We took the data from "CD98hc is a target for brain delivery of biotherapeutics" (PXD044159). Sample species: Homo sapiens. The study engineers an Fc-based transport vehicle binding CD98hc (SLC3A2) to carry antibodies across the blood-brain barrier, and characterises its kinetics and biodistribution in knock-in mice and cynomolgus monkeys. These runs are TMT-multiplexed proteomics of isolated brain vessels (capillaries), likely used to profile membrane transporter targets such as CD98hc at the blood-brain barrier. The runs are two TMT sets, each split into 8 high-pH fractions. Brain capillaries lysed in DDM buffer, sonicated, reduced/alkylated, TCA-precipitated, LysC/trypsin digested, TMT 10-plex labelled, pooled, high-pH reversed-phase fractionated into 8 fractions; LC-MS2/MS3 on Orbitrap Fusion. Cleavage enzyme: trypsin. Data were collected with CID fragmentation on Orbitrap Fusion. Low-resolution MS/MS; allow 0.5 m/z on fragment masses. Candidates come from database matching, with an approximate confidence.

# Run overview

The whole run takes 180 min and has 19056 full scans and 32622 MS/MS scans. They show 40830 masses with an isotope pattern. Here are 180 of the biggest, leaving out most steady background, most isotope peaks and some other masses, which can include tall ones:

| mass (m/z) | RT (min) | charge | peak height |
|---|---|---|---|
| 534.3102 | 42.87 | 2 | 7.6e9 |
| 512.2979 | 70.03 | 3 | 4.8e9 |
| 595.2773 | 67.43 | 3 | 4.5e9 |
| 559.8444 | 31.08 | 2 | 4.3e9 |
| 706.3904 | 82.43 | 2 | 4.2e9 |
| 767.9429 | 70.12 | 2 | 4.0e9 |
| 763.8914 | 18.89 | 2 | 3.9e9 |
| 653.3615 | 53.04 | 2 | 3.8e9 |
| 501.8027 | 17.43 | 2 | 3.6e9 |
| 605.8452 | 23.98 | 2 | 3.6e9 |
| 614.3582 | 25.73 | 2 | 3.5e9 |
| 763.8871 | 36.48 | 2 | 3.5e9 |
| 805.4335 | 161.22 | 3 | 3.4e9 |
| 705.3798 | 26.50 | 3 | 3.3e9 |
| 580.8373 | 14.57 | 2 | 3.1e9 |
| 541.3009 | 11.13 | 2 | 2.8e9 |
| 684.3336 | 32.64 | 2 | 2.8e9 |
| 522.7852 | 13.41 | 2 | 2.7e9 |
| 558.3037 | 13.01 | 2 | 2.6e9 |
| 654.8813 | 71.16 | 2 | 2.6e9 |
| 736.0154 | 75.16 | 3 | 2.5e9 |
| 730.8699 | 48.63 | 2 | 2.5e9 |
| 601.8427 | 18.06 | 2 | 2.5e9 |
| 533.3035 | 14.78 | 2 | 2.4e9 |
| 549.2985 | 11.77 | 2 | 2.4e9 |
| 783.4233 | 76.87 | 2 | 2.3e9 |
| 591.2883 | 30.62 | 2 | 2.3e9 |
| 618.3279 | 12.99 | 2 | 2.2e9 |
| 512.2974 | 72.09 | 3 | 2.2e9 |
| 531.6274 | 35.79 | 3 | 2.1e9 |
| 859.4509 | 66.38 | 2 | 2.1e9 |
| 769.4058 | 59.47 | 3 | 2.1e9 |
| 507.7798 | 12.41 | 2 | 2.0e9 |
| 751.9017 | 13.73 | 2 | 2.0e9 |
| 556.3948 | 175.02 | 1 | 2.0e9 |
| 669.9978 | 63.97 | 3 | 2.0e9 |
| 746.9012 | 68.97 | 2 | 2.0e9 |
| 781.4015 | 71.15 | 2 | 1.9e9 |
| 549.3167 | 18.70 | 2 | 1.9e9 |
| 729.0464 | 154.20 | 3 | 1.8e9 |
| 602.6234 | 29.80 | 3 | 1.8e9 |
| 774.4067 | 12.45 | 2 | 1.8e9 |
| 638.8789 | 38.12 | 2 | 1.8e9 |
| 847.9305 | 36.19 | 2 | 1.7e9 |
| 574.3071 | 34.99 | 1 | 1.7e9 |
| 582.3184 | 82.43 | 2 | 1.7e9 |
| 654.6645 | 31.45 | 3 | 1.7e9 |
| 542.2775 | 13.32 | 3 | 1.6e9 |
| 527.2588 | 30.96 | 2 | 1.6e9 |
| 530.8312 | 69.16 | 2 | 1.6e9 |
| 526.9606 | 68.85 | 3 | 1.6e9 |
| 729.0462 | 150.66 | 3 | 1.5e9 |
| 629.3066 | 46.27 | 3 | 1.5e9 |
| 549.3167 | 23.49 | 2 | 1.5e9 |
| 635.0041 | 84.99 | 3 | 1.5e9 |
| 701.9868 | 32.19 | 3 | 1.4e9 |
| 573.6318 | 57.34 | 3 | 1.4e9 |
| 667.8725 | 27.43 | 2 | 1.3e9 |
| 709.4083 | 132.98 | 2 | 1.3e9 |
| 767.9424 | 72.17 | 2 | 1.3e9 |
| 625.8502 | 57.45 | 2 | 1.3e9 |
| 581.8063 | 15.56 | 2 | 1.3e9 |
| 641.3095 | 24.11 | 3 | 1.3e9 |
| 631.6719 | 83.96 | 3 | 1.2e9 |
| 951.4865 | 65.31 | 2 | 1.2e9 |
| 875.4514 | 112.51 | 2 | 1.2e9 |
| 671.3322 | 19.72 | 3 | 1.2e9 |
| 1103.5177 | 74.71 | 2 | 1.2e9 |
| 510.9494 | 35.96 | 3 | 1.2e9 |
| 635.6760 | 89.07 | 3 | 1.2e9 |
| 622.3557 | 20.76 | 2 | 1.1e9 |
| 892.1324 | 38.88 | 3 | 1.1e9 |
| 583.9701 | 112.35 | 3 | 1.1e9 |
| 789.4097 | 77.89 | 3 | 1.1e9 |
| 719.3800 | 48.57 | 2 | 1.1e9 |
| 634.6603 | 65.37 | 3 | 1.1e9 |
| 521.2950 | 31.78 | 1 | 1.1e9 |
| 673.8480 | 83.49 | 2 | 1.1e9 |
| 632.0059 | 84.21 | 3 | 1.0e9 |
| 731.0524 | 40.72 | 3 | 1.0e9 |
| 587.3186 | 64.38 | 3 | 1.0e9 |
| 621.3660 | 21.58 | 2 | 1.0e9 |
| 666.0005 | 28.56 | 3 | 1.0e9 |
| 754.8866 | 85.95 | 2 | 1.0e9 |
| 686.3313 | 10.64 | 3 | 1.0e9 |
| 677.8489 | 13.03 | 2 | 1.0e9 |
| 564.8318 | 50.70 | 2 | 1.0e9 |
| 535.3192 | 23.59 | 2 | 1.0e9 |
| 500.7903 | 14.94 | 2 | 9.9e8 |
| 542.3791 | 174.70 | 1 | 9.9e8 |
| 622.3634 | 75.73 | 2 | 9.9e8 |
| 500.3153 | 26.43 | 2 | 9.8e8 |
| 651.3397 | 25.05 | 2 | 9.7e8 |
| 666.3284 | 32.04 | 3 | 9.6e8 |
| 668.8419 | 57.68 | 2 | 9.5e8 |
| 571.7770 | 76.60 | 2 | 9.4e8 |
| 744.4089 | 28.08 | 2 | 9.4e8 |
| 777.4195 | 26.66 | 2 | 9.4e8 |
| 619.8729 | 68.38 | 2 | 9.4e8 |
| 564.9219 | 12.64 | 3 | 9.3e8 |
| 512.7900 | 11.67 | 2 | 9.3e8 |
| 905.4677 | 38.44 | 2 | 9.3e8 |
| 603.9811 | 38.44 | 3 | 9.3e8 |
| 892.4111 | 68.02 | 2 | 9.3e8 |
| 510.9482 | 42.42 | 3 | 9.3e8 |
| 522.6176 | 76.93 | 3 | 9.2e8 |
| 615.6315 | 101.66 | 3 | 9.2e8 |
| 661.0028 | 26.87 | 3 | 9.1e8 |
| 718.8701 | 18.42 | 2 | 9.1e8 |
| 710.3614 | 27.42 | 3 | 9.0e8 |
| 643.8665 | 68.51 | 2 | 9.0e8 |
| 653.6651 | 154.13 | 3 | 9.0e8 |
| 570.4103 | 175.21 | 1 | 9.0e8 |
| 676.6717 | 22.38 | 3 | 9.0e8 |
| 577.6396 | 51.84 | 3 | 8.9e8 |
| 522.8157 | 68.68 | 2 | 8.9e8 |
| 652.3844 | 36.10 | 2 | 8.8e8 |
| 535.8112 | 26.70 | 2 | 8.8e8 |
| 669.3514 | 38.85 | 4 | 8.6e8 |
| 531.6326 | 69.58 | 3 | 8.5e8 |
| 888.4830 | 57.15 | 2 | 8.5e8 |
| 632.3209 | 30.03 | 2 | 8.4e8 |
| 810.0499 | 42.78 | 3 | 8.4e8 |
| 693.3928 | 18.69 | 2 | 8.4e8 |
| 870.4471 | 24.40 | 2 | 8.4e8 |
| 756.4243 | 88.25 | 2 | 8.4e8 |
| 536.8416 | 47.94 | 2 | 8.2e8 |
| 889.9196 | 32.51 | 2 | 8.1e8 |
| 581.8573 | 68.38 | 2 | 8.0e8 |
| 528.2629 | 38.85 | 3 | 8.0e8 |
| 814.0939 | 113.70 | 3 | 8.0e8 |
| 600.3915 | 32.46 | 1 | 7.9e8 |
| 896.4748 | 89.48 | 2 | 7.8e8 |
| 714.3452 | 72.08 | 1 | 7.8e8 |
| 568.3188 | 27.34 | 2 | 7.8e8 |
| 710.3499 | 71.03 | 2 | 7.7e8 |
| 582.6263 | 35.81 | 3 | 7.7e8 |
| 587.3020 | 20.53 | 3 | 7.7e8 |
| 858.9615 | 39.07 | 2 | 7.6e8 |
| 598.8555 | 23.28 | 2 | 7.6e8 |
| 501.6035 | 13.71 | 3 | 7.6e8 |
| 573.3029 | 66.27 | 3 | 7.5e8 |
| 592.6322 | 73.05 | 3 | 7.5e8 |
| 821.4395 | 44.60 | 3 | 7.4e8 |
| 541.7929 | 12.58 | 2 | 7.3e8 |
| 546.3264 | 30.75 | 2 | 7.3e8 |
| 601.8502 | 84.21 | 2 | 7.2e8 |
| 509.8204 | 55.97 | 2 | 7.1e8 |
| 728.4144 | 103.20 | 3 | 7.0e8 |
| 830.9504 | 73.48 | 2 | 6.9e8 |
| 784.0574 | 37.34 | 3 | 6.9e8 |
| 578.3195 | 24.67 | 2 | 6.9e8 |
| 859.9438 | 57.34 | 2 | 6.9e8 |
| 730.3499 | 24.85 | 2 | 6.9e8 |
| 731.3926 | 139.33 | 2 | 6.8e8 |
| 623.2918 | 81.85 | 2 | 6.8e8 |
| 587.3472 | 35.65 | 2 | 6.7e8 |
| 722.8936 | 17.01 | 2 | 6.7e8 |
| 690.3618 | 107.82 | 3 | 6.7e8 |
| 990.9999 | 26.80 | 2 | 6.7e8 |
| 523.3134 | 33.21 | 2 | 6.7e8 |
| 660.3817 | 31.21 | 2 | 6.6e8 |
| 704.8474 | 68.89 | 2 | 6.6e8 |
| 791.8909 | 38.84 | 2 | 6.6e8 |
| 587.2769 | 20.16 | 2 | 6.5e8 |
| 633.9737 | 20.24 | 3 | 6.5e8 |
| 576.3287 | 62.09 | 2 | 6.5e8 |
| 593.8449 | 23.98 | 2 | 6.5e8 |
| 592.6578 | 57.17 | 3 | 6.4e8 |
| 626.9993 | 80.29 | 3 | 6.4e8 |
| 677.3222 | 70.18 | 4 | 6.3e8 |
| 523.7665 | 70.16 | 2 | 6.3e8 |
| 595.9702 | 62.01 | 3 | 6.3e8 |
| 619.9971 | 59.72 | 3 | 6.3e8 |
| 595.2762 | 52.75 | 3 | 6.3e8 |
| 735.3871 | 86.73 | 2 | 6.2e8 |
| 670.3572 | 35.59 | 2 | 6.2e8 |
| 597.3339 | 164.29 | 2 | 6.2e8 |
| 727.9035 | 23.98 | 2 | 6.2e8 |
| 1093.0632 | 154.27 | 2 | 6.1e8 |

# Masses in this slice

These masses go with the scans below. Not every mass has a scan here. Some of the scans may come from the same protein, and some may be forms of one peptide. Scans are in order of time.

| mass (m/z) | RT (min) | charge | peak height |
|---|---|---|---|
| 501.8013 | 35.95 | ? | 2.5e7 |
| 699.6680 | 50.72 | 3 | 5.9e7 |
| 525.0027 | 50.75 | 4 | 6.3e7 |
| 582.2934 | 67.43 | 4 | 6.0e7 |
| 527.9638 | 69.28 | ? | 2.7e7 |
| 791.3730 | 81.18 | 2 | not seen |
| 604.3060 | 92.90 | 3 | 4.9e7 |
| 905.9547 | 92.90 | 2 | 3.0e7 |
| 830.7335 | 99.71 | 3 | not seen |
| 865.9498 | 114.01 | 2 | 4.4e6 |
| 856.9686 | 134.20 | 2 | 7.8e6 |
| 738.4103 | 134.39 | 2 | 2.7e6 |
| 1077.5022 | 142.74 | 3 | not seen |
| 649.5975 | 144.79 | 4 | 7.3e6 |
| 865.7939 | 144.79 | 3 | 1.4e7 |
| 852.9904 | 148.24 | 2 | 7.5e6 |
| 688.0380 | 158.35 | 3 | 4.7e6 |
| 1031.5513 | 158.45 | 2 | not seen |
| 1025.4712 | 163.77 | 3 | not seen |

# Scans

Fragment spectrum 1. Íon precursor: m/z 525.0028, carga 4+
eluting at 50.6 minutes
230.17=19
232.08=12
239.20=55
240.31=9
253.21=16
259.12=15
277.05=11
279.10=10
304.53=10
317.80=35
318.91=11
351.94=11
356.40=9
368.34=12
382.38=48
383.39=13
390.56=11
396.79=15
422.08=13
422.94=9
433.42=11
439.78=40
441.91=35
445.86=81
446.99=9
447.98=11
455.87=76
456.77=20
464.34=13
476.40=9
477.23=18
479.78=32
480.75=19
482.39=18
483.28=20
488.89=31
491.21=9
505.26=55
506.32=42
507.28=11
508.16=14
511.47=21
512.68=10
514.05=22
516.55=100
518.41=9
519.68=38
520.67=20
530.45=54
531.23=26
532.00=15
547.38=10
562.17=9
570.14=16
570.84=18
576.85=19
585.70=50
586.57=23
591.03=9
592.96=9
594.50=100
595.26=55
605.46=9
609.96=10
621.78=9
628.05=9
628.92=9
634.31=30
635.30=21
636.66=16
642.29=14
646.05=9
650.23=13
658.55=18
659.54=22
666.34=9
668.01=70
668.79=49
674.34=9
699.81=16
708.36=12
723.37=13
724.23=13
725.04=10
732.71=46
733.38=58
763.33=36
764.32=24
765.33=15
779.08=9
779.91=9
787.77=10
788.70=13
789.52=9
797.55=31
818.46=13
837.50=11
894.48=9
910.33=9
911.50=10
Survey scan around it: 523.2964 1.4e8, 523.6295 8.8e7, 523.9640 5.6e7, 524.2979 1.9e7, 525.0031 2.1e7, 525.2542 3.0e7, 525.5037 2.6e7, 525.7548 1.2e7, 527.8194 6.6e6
Sequence: K[TMT6plex]FEEFQTDMAAHEER
Chance of being right: 95%
What each peak is: b3^2 at 317.80, b4^2 at 382.38, y11^3 at 445.86, b5^2 at 455.87, y8^2 at 479.78, y12^3 at 488.89, b2 at 505.26, b6^2 at 519.68, y9^2 at 530.45, y4 at 570.14, y10^2 at 594.50, b8^2 at 628.05, b3 at 634.31, y11^2 at 668.01, y12^2 at 732.71, b4 at 763.33, b5 at 910.33

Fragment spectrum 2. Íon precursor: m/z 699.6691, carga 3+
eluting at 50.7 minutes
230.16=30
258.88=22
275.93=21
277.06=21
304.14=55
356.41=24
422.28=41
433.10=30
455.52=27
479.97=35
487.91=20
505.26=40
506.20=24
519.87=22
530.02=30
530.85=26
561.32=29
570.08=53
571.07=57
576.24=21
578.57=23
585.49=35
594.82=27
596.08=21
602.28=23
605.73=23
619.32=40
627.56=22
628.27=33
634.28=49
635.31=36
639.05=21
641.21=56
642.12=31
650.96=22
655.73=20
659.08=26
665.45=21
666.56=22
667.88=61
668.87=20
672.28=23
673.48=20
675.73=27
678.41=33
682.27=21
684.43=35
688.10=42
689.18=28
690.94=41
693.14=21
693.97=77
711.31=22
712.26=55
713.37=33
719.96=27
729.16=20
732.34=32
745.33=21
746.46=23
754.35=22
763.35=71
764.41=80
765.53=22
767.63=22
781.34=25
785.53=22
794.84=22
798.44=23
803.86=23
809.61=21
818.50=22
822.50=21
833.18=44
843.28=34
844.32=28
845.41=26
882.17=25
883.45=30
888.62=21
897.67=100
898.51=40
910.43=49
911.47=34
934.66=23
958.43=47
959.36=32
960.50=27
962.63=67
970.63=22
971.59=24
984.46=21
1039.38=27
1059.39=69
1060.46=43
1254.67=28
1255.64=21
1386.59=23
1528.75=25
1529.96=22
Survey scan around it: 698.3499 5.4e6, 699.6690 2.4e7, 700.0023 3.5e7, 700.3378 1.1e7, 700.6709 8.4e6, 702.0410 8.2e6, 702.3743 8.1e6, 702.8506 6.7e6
The same neutral mass as scan 1, in a different charge state and at about the same time. Shared peaks include that scan's b4, b5, b6^2, b8^2, y8^2, y9^2, y11^2 and y12^2.
Sequence: K[TMT6plex]FEEFQTDMAAHEER
Chance of being right: 98%
What each peak is: y2 at 304.14, y7^2 at 422.28, y3 at 433.10, y8^2 at 479.97, b2 at 505.26, b6^2 at 519.87, y9^2 at 530.02, b7-H2O^2 at 561.32, y4 or b7^2 at 570.08, b8^2 at 628.27, b3 at 634.28, y5 at 641.21, y5 13C at 642.12, y11^2 at 667.88, b9-H2O^2 at 684.43, y6 at 712.26, y6 13C at 713.37, b10-H2O^2 at 719.96, y12^2 at 732.34, b4-H2O at 745.33, b4 at 763.35, b11^2 at 764.41, b12^2 at 833.18, y7 at 843.28, b13^2 at 897.67, b5 at 910.43, b5 13C at 911.47, y8 at 958.43, y8 13C at 959.36, y9 at 1059.39, y9 13C at 1060.46, b8 at 1254.67, b8 13C at 1255.64

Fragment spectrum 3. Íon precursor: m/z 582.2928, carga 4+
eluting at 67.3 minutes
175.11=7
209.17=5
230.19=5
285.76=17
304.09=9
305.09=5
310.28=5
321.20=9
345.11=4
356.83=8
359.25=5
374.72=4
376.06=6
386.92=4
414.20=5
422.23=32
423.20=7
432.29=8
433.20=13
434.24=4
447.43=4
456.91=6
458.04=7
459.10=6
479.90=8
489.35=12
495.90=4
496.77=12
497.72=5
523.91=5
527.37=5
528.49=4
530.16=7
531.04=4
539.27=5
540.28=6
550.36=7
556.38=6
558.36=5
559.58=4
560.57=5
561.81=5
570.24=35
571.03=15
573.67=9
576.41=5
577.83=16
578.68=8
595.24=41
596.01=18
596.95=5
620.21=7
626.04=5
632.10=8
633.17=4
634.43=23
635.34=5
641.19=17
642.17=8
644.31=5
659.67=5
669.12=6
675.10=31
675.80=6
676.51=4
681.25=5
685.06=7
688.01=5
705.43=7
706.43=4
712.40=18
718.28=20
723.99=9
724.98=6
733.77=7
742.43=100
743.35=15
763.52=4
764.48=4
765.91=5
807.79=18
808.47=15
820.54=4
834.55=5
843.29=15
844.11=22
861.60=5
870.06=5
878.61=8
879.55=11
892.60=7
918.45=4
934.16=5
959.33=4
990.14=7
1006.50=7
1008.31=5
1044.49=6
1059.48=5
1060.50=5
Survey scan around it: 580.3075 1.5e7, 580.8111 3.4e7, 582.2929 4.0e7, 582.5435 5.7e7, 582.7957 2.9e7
Compared with scan 2, this peptide measures about 229.16 Da heavier. Recurring here: that scan's y2, y3, y5, y6, y7, y7^2, y9 and y9^2. Shifted by that mass, divided by the ion's charge: scan 2's b6^2 to 634.43, b8^2 to 742.43.
Sequence: [TMT6plex]-K[TMT6plex]FEEFQTDMAAHEER
Chance of being right: 99%
What each peak is: y1 at 175.11, y4^2 at 285.76, y2 at 304.09, y5^2 at 321.20, y6^2 at 356.83, y7^2 at 422.23, y3 at 433.20, y3 13C at 434.24, b4^2 at 496.77, y9^2 at 530.16, y4 at 570.24, precursor-H2O^4 at 577.83, b6^2 at 634.43, y5 at 641.19, y5 13C at 642.17, b13^3 at 675.10, y6 at 712.40, b14^3 at 718.28, b8^2 at 742.43, b9^2 at 807.79, y7 at 843.29, y9 at 1059.48

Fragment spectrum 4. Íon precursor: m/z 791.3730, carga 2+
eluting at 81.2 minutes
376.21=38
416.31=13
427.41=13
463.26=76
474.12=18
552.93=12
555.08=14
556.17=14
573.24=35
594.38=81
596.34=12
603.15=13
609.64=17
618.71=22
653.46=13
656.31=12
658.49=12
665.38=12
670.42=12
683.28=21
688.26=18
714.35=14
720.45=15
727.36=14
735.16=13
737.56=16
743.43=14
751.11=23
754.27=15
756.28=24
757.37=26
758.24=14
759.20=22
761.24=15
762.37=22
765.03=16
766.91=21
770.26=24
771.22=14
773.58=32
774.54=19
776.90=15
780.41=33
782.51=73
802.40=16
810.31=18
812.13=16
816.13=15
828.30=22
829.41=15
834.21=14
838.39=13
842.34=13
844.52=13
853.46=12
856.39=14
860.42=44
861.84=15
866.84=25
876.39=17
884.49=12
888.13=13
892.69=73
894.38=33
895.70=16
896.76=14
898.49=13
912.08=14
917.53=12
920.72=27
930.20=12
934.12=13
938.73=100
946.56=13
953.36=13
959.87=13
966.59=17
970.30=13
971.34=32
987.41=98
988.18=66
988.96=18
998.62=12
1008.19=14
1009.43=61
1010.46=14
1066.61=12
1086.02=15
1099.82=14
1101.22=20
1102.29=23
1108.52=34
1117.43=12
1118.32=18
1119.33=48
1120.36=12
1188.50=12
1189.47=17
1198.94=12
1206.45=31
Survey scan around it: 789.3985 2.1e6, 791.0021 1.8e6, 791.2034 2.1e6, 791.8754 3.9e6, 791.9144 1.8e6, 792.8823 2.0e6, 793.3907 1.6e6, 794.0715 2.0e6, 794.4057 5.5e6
Sequence: DTEQVDNWMSK[TMT6plex]
Chance of being right: 99%
What each peak is: y1 at 376.21, y2 at 463.26, b4 at 474.12, b5 at 573.24, y3 at 594.38, b6 at 688.26, y4-H2O at 762.37, y4 at 780.41, precursor-H2O^2 at 782.51, y5-H2O at 876.39, y5 at 894.38, b8-NH3 at 971.34, y6 at 1009.43, y6 13C at 1010.46, y7 at 1108.52, b9 at 1119.33, b9 13C at 1120.36, b10 at 1206.45

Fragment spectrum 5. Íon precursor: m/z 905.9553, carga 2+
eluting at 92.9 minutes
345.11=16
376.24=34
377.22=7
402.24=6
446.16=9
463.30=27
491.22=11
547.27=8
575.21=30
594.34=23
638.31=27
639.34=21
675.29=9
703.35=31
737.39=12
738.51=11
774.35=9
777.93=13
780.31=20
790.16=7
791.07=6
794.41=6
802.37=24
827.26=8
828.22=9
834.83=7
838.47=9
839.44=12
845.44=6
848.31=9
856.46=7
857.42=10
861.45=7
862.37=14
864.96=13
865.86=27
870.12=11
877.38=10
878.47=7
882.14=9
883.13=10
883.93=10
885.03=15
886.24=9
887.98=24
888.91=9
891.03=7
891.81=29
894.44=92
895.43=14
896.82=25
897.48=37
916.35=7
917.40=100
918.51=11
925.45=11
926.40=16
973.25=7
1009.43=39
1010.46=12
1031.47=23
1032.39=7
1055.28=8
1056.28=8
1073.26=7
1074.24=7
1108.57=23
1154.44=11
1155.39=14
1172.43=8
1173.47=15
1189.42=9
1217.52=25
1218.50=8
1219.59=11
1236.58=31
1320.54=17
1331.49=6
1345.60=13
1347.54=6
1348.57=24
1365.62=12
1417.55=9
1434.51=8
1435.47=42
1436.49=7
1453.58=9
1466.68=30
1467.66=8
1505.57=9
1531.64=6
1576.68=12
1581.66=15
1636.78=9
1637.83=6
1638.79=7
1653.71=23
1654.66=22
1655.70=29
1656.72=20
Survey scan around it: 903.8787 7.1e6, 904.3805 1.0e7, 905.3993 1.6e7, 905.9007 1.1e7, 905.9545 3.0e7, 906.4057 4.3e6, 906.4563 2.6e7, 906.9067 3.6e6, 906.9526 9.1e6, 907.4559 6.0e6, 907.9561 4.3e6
Against scan 4, this peptide measures about 229.16 Da heavier. The peaks in common include scan 4's y1, y2, y3, y4, y5, y6 and y7. Moved by the same mass: scan 4's b4 to 703.35, b5 to 802.37, b6 to 917.40, b9 to 1348.57, b10 to 1435.47.
Sequence: [TMT6plex]-DTEQVDNWMSK[TMT6plex]
Chance of being right: 99%
What each peak is: b1 at 345.11, y1 at 376.24, y1 13C at 377.22, b2 at 446.16, y2 at 463.30, a3 at 547.27, b3 at 575.21, y3 at 594.34, a4 at 675.29, b4 at 703.35, a5 at 774.35, y4 at 780.31, b5 at 802.37, y5-NH3 at 877.38, y5-NH3 13C at 878.47, y5 at 894.44, y5 13C at 895.43, precursor-H2O^2 at 896.82, b6 at 917.40, b6 13C at 918.51, y6 at 1009.43, y6 13C at 1010.46, b7 at 1031.47, b7 13C at 1032.39, y7 at 1108.57, b8 at 1217.52, b8 13C at 1218.50, y8-NH3 at 1219.59, y8 at 1236.58, a9 at 1320.54, b9-NH3 at 1331.49, y9-H2O at 1347.54, b9 at 1348.57, y9 at 1365.62, b10-H2O at 1417.55, b10 at 1435.47, b10 13C at 1436.49, y10 at 1466.68, y10 13C at 1467.66

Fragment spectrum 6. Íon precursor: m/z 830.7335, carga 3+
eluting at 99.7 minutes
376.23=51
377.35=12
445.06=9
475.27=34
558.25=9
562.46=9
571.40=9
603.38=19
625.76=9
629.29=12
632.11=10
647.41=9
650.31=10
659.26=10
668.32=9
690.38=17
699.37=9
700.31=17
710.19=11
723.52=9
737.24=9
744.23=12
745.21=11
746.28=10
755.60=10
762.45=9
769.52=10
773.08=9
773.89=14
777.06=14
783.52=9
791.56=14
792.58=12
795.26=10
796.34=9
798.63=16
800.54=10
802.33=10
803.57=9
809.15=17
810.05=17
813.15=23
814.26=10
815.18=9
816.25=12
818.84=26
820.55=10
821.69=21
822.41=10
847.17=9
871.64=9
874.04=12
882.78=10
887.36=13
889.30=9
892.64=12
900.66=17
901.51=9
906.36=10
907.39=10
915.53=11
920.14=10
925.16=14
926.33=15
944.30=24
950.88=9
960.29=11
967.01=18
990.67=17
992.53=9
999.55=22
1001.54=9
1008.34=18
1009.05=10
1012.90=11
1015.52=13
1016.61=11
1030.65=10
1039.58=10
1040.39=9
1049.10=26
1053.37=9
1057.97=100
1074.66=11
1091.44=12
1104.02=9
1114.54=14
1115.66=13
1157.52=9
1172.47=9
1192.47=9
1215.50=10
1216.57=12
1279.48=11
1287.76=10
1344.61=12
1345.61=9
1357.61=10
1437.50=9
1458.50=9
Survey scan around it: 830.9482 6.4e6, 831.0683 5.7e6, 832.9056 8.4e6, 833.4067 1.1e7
Sequence: DLNSQADSLM[Oxidation]TSSAFDTSQVK[TMT6plex]
Chance of being right: 99%
What each peak is: y1 at 376.23, y1 13C at 377.35, y2 at 475.27, b5 at 558.25, y3 at 603.38, b6 at 629.29, y4 at 690.38, y11^2 at 700.31, b7 at 744.23, y12^2 at 773.89, y5 at 791.56, y14^2 at 874.04, b9 or b18^2 at 944.30, y16^2 at 967.01, b19^2 at 1008.34, b20^2 at 1057.97, y18^2 at 1074.66, b10 at 1091.44, b11 at 1192.47, b12 at 1279.48, b14 at 1437.50

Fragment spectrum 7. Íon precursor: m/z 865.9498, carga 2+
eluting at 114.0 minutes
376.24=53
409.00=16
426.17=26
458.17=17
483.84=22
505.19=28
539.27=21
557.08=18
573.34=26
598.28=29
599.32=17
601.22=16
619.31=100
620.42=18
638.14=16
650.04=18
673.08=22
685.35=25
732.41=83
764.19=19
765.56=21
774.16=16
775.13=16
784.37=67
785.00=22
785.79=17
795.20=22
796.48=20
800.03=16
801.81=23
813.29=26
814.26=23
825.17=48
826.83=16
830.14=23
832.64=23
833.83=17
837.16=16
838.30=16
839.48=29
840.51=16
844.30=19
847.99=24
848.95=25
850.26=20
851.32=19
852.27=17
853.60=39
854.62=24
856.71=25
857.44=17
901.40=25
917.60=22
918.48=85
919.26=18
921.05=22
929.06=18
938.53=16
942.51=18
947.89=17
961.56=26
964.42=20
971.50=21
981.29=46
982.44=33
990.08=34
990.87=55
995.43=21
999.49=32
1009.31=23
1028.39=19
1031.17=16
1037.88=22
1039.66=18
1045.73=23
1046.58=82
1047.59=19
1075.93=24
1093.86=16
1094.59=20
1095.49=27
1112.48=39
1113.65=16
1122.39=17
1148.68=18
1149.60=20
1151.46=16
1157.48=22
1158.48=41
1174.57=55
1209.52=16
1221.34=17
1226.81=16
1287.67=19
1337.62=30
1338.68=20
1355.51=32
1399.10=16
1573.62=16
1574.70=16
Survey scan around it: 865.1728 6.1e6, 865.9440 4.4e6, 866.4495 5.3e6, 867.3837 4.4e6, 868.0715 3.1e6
Sequence: EANELQQWINEK[TMT6plex]
Chance of being right: 99%
What each peak is: y1 at 376.24, b4-H2O at 426.17, y2 at 505.19, b5-H2O at 539.27, b5 at 557.08, y3 at 619.31, y3 13C at 620.42, b6 at 685.35, y4 at 732.41, b7 at 813.29, y5-NH3 at 901.40, y5 at 918.48, b8 at 999.49, y6 at 1046.58, y6 13C at 1047.59, b9-NH3 at 1095.49, b9 at 1112.48, b9 13C at 1113.65, y7 at 1174.57, b10-NH3 at 1209.52, y8 at 1287.67, b11-H2O at 1337.62, b11-H2O 13C at 1338.68, b11 at 1355.51

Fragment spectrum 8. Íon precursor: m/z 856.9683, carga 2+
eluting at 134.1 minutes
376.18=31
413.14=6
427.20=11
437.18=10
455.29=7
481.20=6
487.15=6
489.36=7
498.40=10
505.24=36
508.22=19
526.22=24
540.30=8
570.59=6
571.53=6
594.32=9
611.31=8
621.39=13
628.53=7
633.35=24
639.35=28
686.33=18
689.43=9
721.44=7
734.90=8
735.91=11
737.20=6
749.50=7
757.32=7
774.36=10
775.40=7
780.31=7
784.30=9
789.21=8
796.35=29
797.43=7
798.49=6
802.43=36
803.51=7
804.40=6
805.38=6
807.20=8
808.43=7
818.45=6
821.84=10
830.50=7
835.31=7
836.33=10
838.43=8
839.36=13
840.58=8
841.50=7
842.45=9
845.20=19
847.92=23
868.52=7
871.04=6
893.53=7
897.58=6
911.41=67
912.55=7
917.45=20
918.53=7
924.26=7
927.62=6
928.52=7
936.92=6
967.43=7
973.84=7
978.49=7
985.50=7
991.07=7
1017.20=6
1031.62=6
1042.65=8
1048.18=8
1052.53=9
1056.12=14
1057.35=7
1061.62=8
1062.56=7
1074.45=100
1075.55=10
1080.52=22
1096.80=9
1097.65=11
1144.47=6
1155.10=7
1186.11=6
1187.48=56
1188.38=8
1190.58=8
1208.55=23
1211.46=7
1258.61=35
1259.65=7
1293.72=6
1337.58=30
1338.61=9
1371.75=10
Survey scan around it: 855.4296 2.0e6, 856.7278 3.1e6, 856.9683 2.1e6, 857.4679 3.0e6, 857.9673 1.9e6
Sequence: ELVLALYDYQEK[TMT6plex]
Chance of being right: 99%
What each peak is: y1 at 376.18, a4 at 427.20, b4-H2O at 437.18, b4 at 455.29, y2 at 505.24, b5-H2O at 508.22, b5 at 526.22, y7^2 at 594.32, a6 at 611.31, y3 at 633.35, b6 at 639.35, y9^2 at 686.33, y10^2 at 735.91, a7 at 774.36, b7-H2O at 784.30, y4 at 796.35, y4 13C at 797.43, b7 at 802.43, b7 13C at 803.51, precursor-H2O^2 at 847.92, y5 at 911.41, y5 13C at 912.55, b8 at 917.45, b8 13C at 918.53, a9 at 1052.53, y6 at 1074.45, y6 13C at 1075.55, b9 at 1080.52, y7 at 1187.48, y7 13C at 1188.38, b10-H2O at 1190.58, b10 at 1208.55, y8 at 1258.61, y8 13C at 1259.65, b11 at 1337.58, b11 13C at 1338.61, y9 at 1371.75

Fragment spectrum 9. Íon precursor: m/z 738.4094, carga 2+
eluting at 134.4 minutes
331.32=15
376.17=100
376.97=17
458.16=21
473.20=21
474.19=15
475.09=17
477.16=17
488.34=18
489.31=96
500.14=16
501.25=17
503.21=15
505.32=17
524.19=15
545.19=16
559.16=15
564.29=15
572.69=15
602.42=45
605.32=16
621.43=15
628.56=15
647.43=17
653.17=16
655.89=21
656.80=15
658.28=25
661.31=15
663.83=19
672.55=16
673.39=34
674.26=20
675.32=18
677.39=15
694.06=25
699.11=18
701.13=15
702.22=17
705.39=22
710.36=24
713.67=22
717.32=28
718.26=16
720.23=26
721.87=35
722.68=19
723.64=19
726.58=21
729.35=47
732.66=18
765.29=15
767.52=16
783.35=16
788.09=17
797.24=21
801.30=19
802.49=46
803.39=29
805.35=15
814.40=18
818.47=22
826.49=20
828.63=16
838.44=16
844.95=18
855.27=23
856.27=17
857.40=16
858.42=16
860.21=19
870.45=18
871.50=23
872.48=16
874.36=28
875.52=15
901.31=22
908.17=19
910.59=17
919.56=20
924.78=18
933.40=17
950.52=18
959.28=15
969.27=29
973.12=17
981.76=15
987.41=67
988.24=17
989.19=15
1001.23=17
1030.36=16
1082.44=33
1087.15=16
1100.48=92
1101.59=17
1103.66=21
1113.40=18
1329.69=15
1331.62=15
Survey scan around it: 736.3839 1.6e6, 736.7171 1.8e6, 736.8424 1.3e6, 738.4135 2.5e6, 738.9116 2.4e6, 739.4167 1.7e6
Sequence: GDSLDSVEALIK[TMT6plex]
Chance of being right: 50%
Alternative assignments: GDSLDSVEALLK[TMT6plex] (prob. 50%)
Leucine and isoleucine cannot be told apart here.
What each peak is for the first candidate: y1 at 376.17, y2 at 489.31, y3 at 602.42, y4 at 673.39, precursor-H2O^2 at 729.35, y5 at 802.49, b9 at 874.36, b9 13C at 875.52, b10 at 987.41, b10 13C at 988.24, b11-H2O at 1082.44, b11 at 1100.48, b11 13C at 1101.59, y8 at 1103.66

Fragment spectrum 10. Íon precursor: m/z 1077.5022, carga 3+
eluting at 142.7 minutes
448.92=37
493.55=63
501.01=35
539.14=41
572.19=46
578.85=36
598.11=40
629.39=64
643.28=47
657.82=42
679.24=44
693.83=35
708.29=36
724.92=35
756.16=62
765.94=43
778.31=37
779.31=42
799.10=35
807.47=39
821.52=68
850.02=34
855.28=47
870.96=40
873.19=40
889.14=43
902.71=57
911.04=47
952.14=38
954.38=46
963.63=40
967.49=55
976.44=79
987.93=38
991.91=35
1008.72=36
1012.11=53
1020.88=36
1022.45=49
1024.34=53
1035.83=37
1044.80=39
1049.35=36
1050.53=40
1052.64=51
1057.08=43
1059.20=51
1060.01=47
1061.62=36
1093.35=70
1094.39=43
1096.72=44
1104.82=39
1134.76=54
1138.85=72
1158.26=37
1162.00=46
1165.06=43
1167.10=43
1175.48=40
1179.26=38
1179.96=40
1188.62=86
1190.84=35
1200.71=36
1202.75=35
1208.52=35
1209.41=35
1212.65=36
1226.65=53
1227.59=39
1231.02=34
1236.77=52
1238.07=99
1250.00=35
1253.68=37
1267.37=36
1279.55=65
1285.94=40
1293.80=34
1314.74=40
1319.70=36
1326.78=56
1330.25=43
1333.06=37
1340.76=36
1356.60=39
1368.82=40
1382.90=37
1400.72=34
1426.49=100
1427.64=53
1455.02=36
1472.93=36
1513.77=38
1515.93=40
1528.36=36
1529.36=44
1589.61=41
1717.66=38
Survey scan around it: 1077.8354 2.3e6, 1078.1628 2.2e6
Sequence: [TMT6plex]-RQDLEDSLQAQQYFADANEAESWMR
Chance of being right: 99%
What each peak is: b3 at 629.39, y5 at 708.29, y6 at 779.31, b12^2 at 821.52, b14^2 at 976.44, b15^2 at 1012.11, y8 at 1022.45, y9 at 1093.35, y9 13C at 1094.39, b18^2 at 1162.00, y10 at 1208.52, b19^2 at 1226.65, y11 at 1279.55, b9 at 1314.74, b21^2 at 1326.78, b11 at 1513.77, y13 at 1589.61, y14 at 1717.66

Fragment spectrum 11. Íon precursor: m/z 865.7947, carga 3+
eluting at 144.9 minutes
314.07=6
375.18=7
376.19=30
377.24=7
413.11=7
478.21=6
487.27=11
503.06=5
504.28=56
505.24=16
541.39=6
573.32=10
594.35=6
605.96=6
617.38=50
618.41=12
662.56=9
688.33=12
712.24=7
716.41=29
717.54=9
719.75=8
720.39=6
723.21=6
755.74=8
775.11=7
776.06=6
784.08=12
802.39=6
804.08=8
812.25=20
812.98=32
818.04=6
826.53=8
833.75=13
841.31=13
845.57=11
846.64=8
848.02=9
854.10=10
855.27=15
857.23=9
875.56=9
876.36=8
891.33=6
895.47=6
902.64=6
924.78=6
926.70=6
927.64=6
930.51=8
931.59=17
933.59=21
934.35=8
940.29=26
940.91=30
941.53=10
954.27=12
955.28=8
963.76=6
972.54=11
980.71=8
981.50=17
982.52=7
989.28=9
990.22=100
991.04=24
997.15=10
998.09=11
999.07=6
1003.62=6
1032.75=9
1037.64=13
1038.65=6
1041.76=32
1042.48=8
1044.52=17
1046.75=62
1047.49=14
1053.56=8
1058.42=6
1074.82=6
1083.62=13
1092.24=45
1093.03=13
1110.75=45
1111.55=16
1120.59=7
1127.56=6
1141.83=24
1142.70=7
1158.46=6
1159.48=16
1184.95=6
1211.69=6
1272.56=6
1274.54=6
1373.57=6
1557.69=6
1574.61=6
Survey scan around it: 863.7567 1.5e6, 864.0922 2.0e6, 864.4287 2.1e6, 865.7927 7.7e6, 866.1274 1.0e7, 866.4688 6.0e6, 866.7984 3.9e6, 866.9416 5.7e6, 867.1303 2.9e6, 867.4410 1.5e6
Sequence: EAIVTSEELGQDLEHVEVLQK[TMT6plex]
Chance of being right: 99%
What each peak is: b3 at 314.07, y1 at 376.19, y1 13C at 377.24, b4 at 413.11, y2-NH3 at 487.27, y2 at 504.28, y2 13C at 505.24, y7^2 at 541.39, a6 at 573.32, y8^2 at 605.96, y3 at 617.38, y3 13C at 618.41, y9^2 at 662.56, b7-H2O at 712.24, y4 at 716.41, y4 13C at 717.54, y11^2 at 784.08, y12^2 at 812.25, b15^2 at 826.53, b8-H2O at 841.31, y5 at 845.57, b17-H2O^2 at 931.59, y14^2 at 933.59, b17^2 at 940.91, b9 at 972.54, b18^2 at 990.22, y15^2 at 998.09, b19-H2O^2 at 1037.64, y16^2 at 1041.76, b19^2 at 1046.75, y17^2 at 1092.24, b20^2 at 1110.75, y18^2 at 1141.83, b12 at 1272.56

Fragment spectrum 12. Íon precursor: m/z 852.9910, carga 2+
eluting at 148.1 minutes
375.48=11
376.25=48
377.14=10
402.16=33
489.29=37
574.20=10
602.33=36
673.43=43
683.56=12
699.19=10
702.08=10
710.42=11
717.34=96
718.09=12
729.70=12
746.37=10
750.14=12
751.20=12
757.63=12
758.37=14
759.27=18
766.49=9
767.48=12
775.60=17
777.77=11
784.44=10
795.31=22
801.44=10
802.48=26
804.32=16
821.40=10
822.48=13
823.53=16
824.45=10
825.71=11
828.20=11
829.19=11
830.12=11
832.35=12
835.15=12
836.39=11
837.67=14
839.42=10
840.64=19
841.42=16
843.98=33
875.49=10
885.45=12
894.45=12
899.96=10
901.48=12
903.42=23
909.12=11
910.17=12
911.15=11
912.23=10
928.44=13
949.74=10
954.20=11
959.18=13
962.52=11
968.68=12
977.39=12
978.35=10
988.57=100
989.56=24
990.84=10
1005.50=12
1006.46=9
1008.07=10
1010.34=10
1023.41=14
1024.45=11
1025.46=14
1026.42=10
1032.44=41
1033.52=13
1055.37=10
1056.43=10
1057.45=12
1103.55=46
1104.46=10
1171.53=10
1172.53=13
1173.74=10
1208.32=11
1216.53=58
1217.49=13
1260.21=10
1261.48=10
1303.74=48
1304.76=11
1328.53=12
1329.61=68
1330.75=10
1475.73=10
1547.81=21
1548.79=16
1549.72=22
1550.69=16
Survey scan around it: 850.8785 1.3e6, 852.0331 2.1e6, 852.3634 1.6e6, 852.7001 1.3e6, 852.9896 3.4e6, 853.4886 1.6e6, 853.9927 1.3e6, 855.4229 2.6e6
Sequence: [TMT6plex]-GDSLDSVEALIK[TMT6plex]
Chance of being right: 50%
Alternative assignments: [TMT6plex]-GDSLDSVEALLK[TMT6plex] (prob. 50%)
Leucine and isoleucine cannot be told apart here.
What each peak is for the first candidate: y1 at 376.25, y1 13C at 377.14, b2 at 402.16, y2 at 489.29, a4 at 574.20, b4 or y3 at 602.33, y4 at 673.43, b5 at 717.34, y5-H2O at 784.44, y5 at 802.48, b6 at 804.32, precursor-H2O^2 at 843.98, b7-H2O at 885.45, y6 at 901.48, b7 at 903.42, y7 at 988.57, y7 13C at 989.56, b8 at 1032.44, b8 13C at 1033.52, y8 at 1103.55, y8 13C at 1104.46, b10 at 1216.53, b10 13C at 1217.49, y10 at 1303.74, y10 13C at 1304.76, b11 at 1329.61, b11 13C at 1330.75

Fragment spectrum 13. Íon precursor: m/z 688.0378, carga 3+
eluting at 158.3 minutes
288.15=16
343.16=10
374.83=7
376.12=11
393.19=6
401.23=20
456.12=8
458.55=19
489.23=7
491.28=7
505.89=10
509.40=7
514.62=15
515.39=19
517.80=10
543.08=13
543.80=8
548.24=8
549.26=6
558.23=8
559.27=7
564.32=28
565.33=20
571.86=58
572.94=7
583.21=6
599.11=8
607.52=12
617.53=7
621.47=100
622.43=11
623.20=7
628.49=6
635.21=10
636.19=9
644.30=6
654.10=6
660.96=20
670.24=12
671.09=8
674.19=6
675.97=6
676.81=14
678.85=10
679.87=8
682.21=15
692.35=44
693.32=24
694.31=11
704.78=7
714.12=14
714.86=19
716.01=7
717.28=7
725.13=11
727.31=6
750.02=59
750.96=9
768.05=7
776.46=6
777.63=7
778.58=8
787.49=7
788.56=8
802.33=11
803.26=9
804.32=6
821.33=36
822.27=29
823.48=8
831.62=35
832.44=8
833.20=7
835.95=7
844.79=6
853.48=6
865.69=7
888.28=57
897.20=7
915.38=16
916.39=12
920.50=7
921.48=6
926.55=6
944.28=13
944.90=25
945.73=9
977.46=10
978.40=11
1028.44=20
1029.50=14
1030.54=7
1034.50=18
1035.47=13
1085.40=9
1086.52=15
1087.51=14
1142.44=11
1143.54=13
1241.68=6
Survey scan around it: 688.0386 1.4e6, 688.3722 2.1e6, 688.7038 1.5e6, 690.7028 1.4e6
Sequence: [TMT6plex]-EQADELLGGVEGAYILR
Chance of being right: 99%
What each peak is: y2 at 288.15, y3 at 401.23, y9^2 at 489.23, y10^2 at 517.80, b3 at 558.23, y4 at 564.32, b9^2 at 571.86, b10^2 at 621.47, y5 at 635.21, b11-H2O^2 at 676.81, precursor-H2O^3 at 682.21, y6 at 692.35, y6 13C at 693.32, b13^2 at 750.02, y15^2 at 788.56, b5 at 802.33, y7 at 821.33, b14^2 at 831.62, b15^2 at 888.28, b6 at 915.38, b6 13C at 916.39, y8 at 920.50, b16^2 at 944.90, y9 at 977.46, b7 at 1028.44, b7 13C at 1029.50, y10 at 1034.50, y10 13C at 1035.47, b9 at 1142.44, b10 at 1241.68

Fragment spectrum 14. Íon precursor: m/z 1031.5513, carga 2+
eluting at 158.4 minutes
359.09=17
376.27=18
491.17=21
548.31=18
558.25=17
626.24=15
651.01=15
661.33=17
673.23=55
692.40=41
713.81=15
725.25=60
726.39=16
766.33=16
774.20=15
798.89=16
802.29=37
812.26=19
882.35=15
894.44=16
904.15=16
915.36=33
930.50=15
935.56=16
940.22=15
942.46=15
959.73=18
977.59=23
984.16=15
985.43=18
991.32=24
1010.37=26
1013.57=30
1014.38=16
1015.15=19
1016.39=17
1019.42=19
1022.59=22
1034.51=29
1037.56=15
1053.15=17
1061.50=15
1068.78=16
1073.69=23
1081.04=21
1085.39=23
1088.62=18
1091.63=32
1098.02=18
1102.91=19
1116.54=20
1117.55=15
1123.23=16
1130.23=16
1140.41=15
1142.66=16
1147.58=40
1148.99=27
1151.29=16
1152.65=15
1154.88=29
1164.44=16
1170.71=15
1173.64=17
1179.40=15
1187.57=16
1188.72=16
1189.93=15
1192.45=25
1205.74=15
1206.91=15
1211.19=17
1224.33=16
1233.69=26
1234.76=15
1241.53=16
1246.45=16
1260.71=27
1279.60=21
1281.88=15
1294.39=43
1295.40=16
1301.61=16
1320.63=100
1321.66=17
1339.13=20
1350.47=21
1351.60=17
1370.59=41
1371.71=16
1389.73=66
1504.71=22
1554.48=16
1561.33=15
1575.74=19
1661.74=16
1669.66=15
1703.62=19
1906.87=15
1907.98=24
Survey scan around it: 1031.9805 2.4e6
Same neutral mass as scan 13, at another charge and at about the same time. Shared peaks include that scan's b3, b5, b6, b9, b10, y6, y9 and y10.
Sequence: [TMT6plex]-EQADELLGGVEGAYILR
Chance of being right: 99%
What each peak is: b1 at 359.09, b3 at 558.25, b4 at 673.23, y6 at 692.40, b5 at 802.29, b6 at 915.36, y9 at 977.59, precursor-H2O^2 at 1022.59, y10 at 1034.51, b9 at 1142.66, y11 at 1147.58, b10 at 1241.53, y12 at 1260.71, b11 at 1370.59, y13 at 1389.73, y14 at 1504.71, y15 at 1575.74, b14 at 1661.74

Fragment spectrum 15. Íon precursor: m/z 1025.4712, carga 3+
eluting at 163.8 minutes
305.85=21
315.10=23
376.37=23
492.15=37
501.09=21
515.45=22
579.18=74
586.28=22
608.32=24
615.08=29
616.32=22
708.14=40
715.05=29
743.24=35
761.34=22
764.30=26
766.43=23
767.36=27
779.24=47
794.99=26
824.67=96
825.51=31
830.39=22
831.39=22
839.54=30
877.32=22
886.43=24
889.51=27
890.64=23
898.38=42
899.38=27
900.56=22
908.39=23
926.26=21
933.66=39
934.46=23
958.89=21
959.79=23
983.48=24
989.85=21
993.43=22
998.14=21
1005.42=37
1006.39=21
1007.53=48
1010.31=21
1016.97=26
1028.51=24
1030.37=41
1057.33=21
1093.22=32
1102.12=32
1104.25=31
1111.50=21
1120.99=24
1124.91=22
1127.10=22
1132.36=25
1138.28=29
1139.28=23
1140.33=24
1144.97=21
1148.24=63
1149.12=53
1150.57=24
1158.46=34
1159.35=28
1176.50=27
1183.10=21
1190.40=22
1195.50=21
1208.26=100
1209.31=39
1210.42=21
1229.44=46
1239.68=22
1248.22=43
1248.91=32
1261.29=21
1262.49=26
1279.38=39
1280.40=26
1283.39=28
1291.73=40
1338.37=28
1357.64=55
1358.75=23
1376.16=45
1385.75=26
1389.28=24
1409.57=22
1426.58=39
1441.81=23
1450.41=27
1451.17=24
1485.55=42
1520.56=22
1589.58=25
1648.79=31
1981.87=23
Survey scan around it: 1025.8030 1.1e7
Against scan 10, this peptide measures about 156.09 Da lighter. Recurring here: that scan's y5, y6, y9, y10, y11 and y13. Shifted by that mass, divided by the ion's charge: that scan's b9 to 1158.46 (b8 here), b11 to 1357.64 (b10 here), b14^2 to 898.38 (b13^2 here), b15^2 to 933.66 (b14^2 here), b19^2 to 1148.24 (b18^2 here).
Sequence: [TMT6plex]-QDLEDSLQAQQYFADANEAESWMR
Chance of being right: 99%
What each peak is: y3 at 492.15, y4 at 579.18, b3 at 586.28, y5 at 708.14, y6 at 779.24, b12^2 at 824.67, b5 at 830.39, b13-H2O^2 at 889.51, b13^2 at 898.38, y7 at 908.39, b14^2 at 933.66, y16^2 at 958.89, b7 at 1030.37, y9 at 1093.22, b18^2 at 1148.24, b8 at 1158.46, b8 13C at 1159.35, y10-H2O at 1190.40, y10 at 1208.26, y10 13C at 1209.31, b9 at 1229.44, b20^2 at 1248.22, y11 at 1279.38, y11 13C at 1280.40, b21^2 at 1291.73, b10 at 1357.64, b10 13C at 1358.75, b22-H2O^2 at 1376.16, y12 at 1426.58, b23^2 at 1450.41, b11 at 1485.55, y13 at 1589.58, b12 at 1648.79, b15 at 1981.87

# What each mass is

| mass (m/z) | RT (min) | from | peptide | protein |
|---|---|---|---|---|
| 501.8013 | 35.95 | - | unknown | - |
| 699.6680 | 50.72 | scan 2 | K[TMT6plex]FEEFQTDMAAHEER | SPTAN1 |
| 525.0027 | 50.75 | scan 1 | K[TMT6plex]FEEFQTDMAAHEER | SPTAN1 |
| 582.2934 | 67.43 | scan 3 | [TMT6plex]-K[TMT6plex]FEEFQTDMAAHEER | SPTAN1 |
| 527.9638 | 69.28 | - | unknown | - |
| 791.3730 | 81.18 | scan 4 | DTEQVDNWMSK[TMT6plex] | SPTAN1 |
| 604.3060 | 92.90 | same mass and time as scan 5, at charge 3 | [TMT6plex]-DTEQVDNWMSK[TMT6plex] | SPTAN1 |
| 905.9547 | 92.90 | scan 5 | [TMT6plex]-DTEQVDNWMSK[TMT6plex] | SPTAN1 |
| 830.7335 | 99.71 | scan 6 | DLNSQADSLM[Oxidation]TSSAFDTSQVK[TMT6plex] | SPTAN1 |
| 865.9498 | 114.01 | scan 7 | EANELQQWINEK[TMT6plex] | SPTAN1 |
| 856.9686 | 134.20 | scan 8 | ELVLALYDYQEK[TMT6plex] | SPTAN1 |
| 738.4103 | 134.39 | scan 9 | GDSLDSVEALIK[TMT6plex] (I or L uncertain) | SPTAN1 |
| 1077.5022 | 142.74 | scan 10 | [TMT6plex]-RQDLEDSLQAQQYFADANEAESWMR | SPTAN1 |
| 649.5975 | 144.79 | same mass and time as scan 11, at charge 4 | EAIVTSEELGQDLEHVEVLQK[TMT6plex] | SPTAN1 |
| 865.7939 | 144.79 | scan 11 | EAIVTSEELGQDLEHVEVLQK[TMT6plex] | SPTAN1 |
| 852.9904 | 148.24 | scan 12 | [TMT6plex]-GDSLDSVEALIK[TMT6plex] (I or L uncertain) | SPTAN1 |
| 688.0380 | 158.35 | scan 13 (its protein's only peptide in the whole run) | [TMT6plex]-EQADELLGGVEGAYILR | CHN2 (rests on one peptide) |
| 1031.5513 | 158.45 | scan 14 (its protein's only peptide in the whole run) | [TMT6plex]-EQADELLGGVEGAYILR | CHN2 (rests on one peptide) |
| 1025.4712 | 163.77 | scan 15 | [TMT6plex]-QDLEDSLQAQQYFADANEAESWMR | SPTAN1 |

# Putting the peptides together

- Scans 1, 2, 3, 4, 5, 6, 7, 8, 9, 10, 11, 12 and 15: 9 peptides of Spectrin alpha chain, non-erythrocytic 1 (SPTAN1, Q13813). These scans cover residues 169-204, 475-485, 496-507, 883-907, 970-981, 1099-1110 and 1716-1736 of its 2472 residues.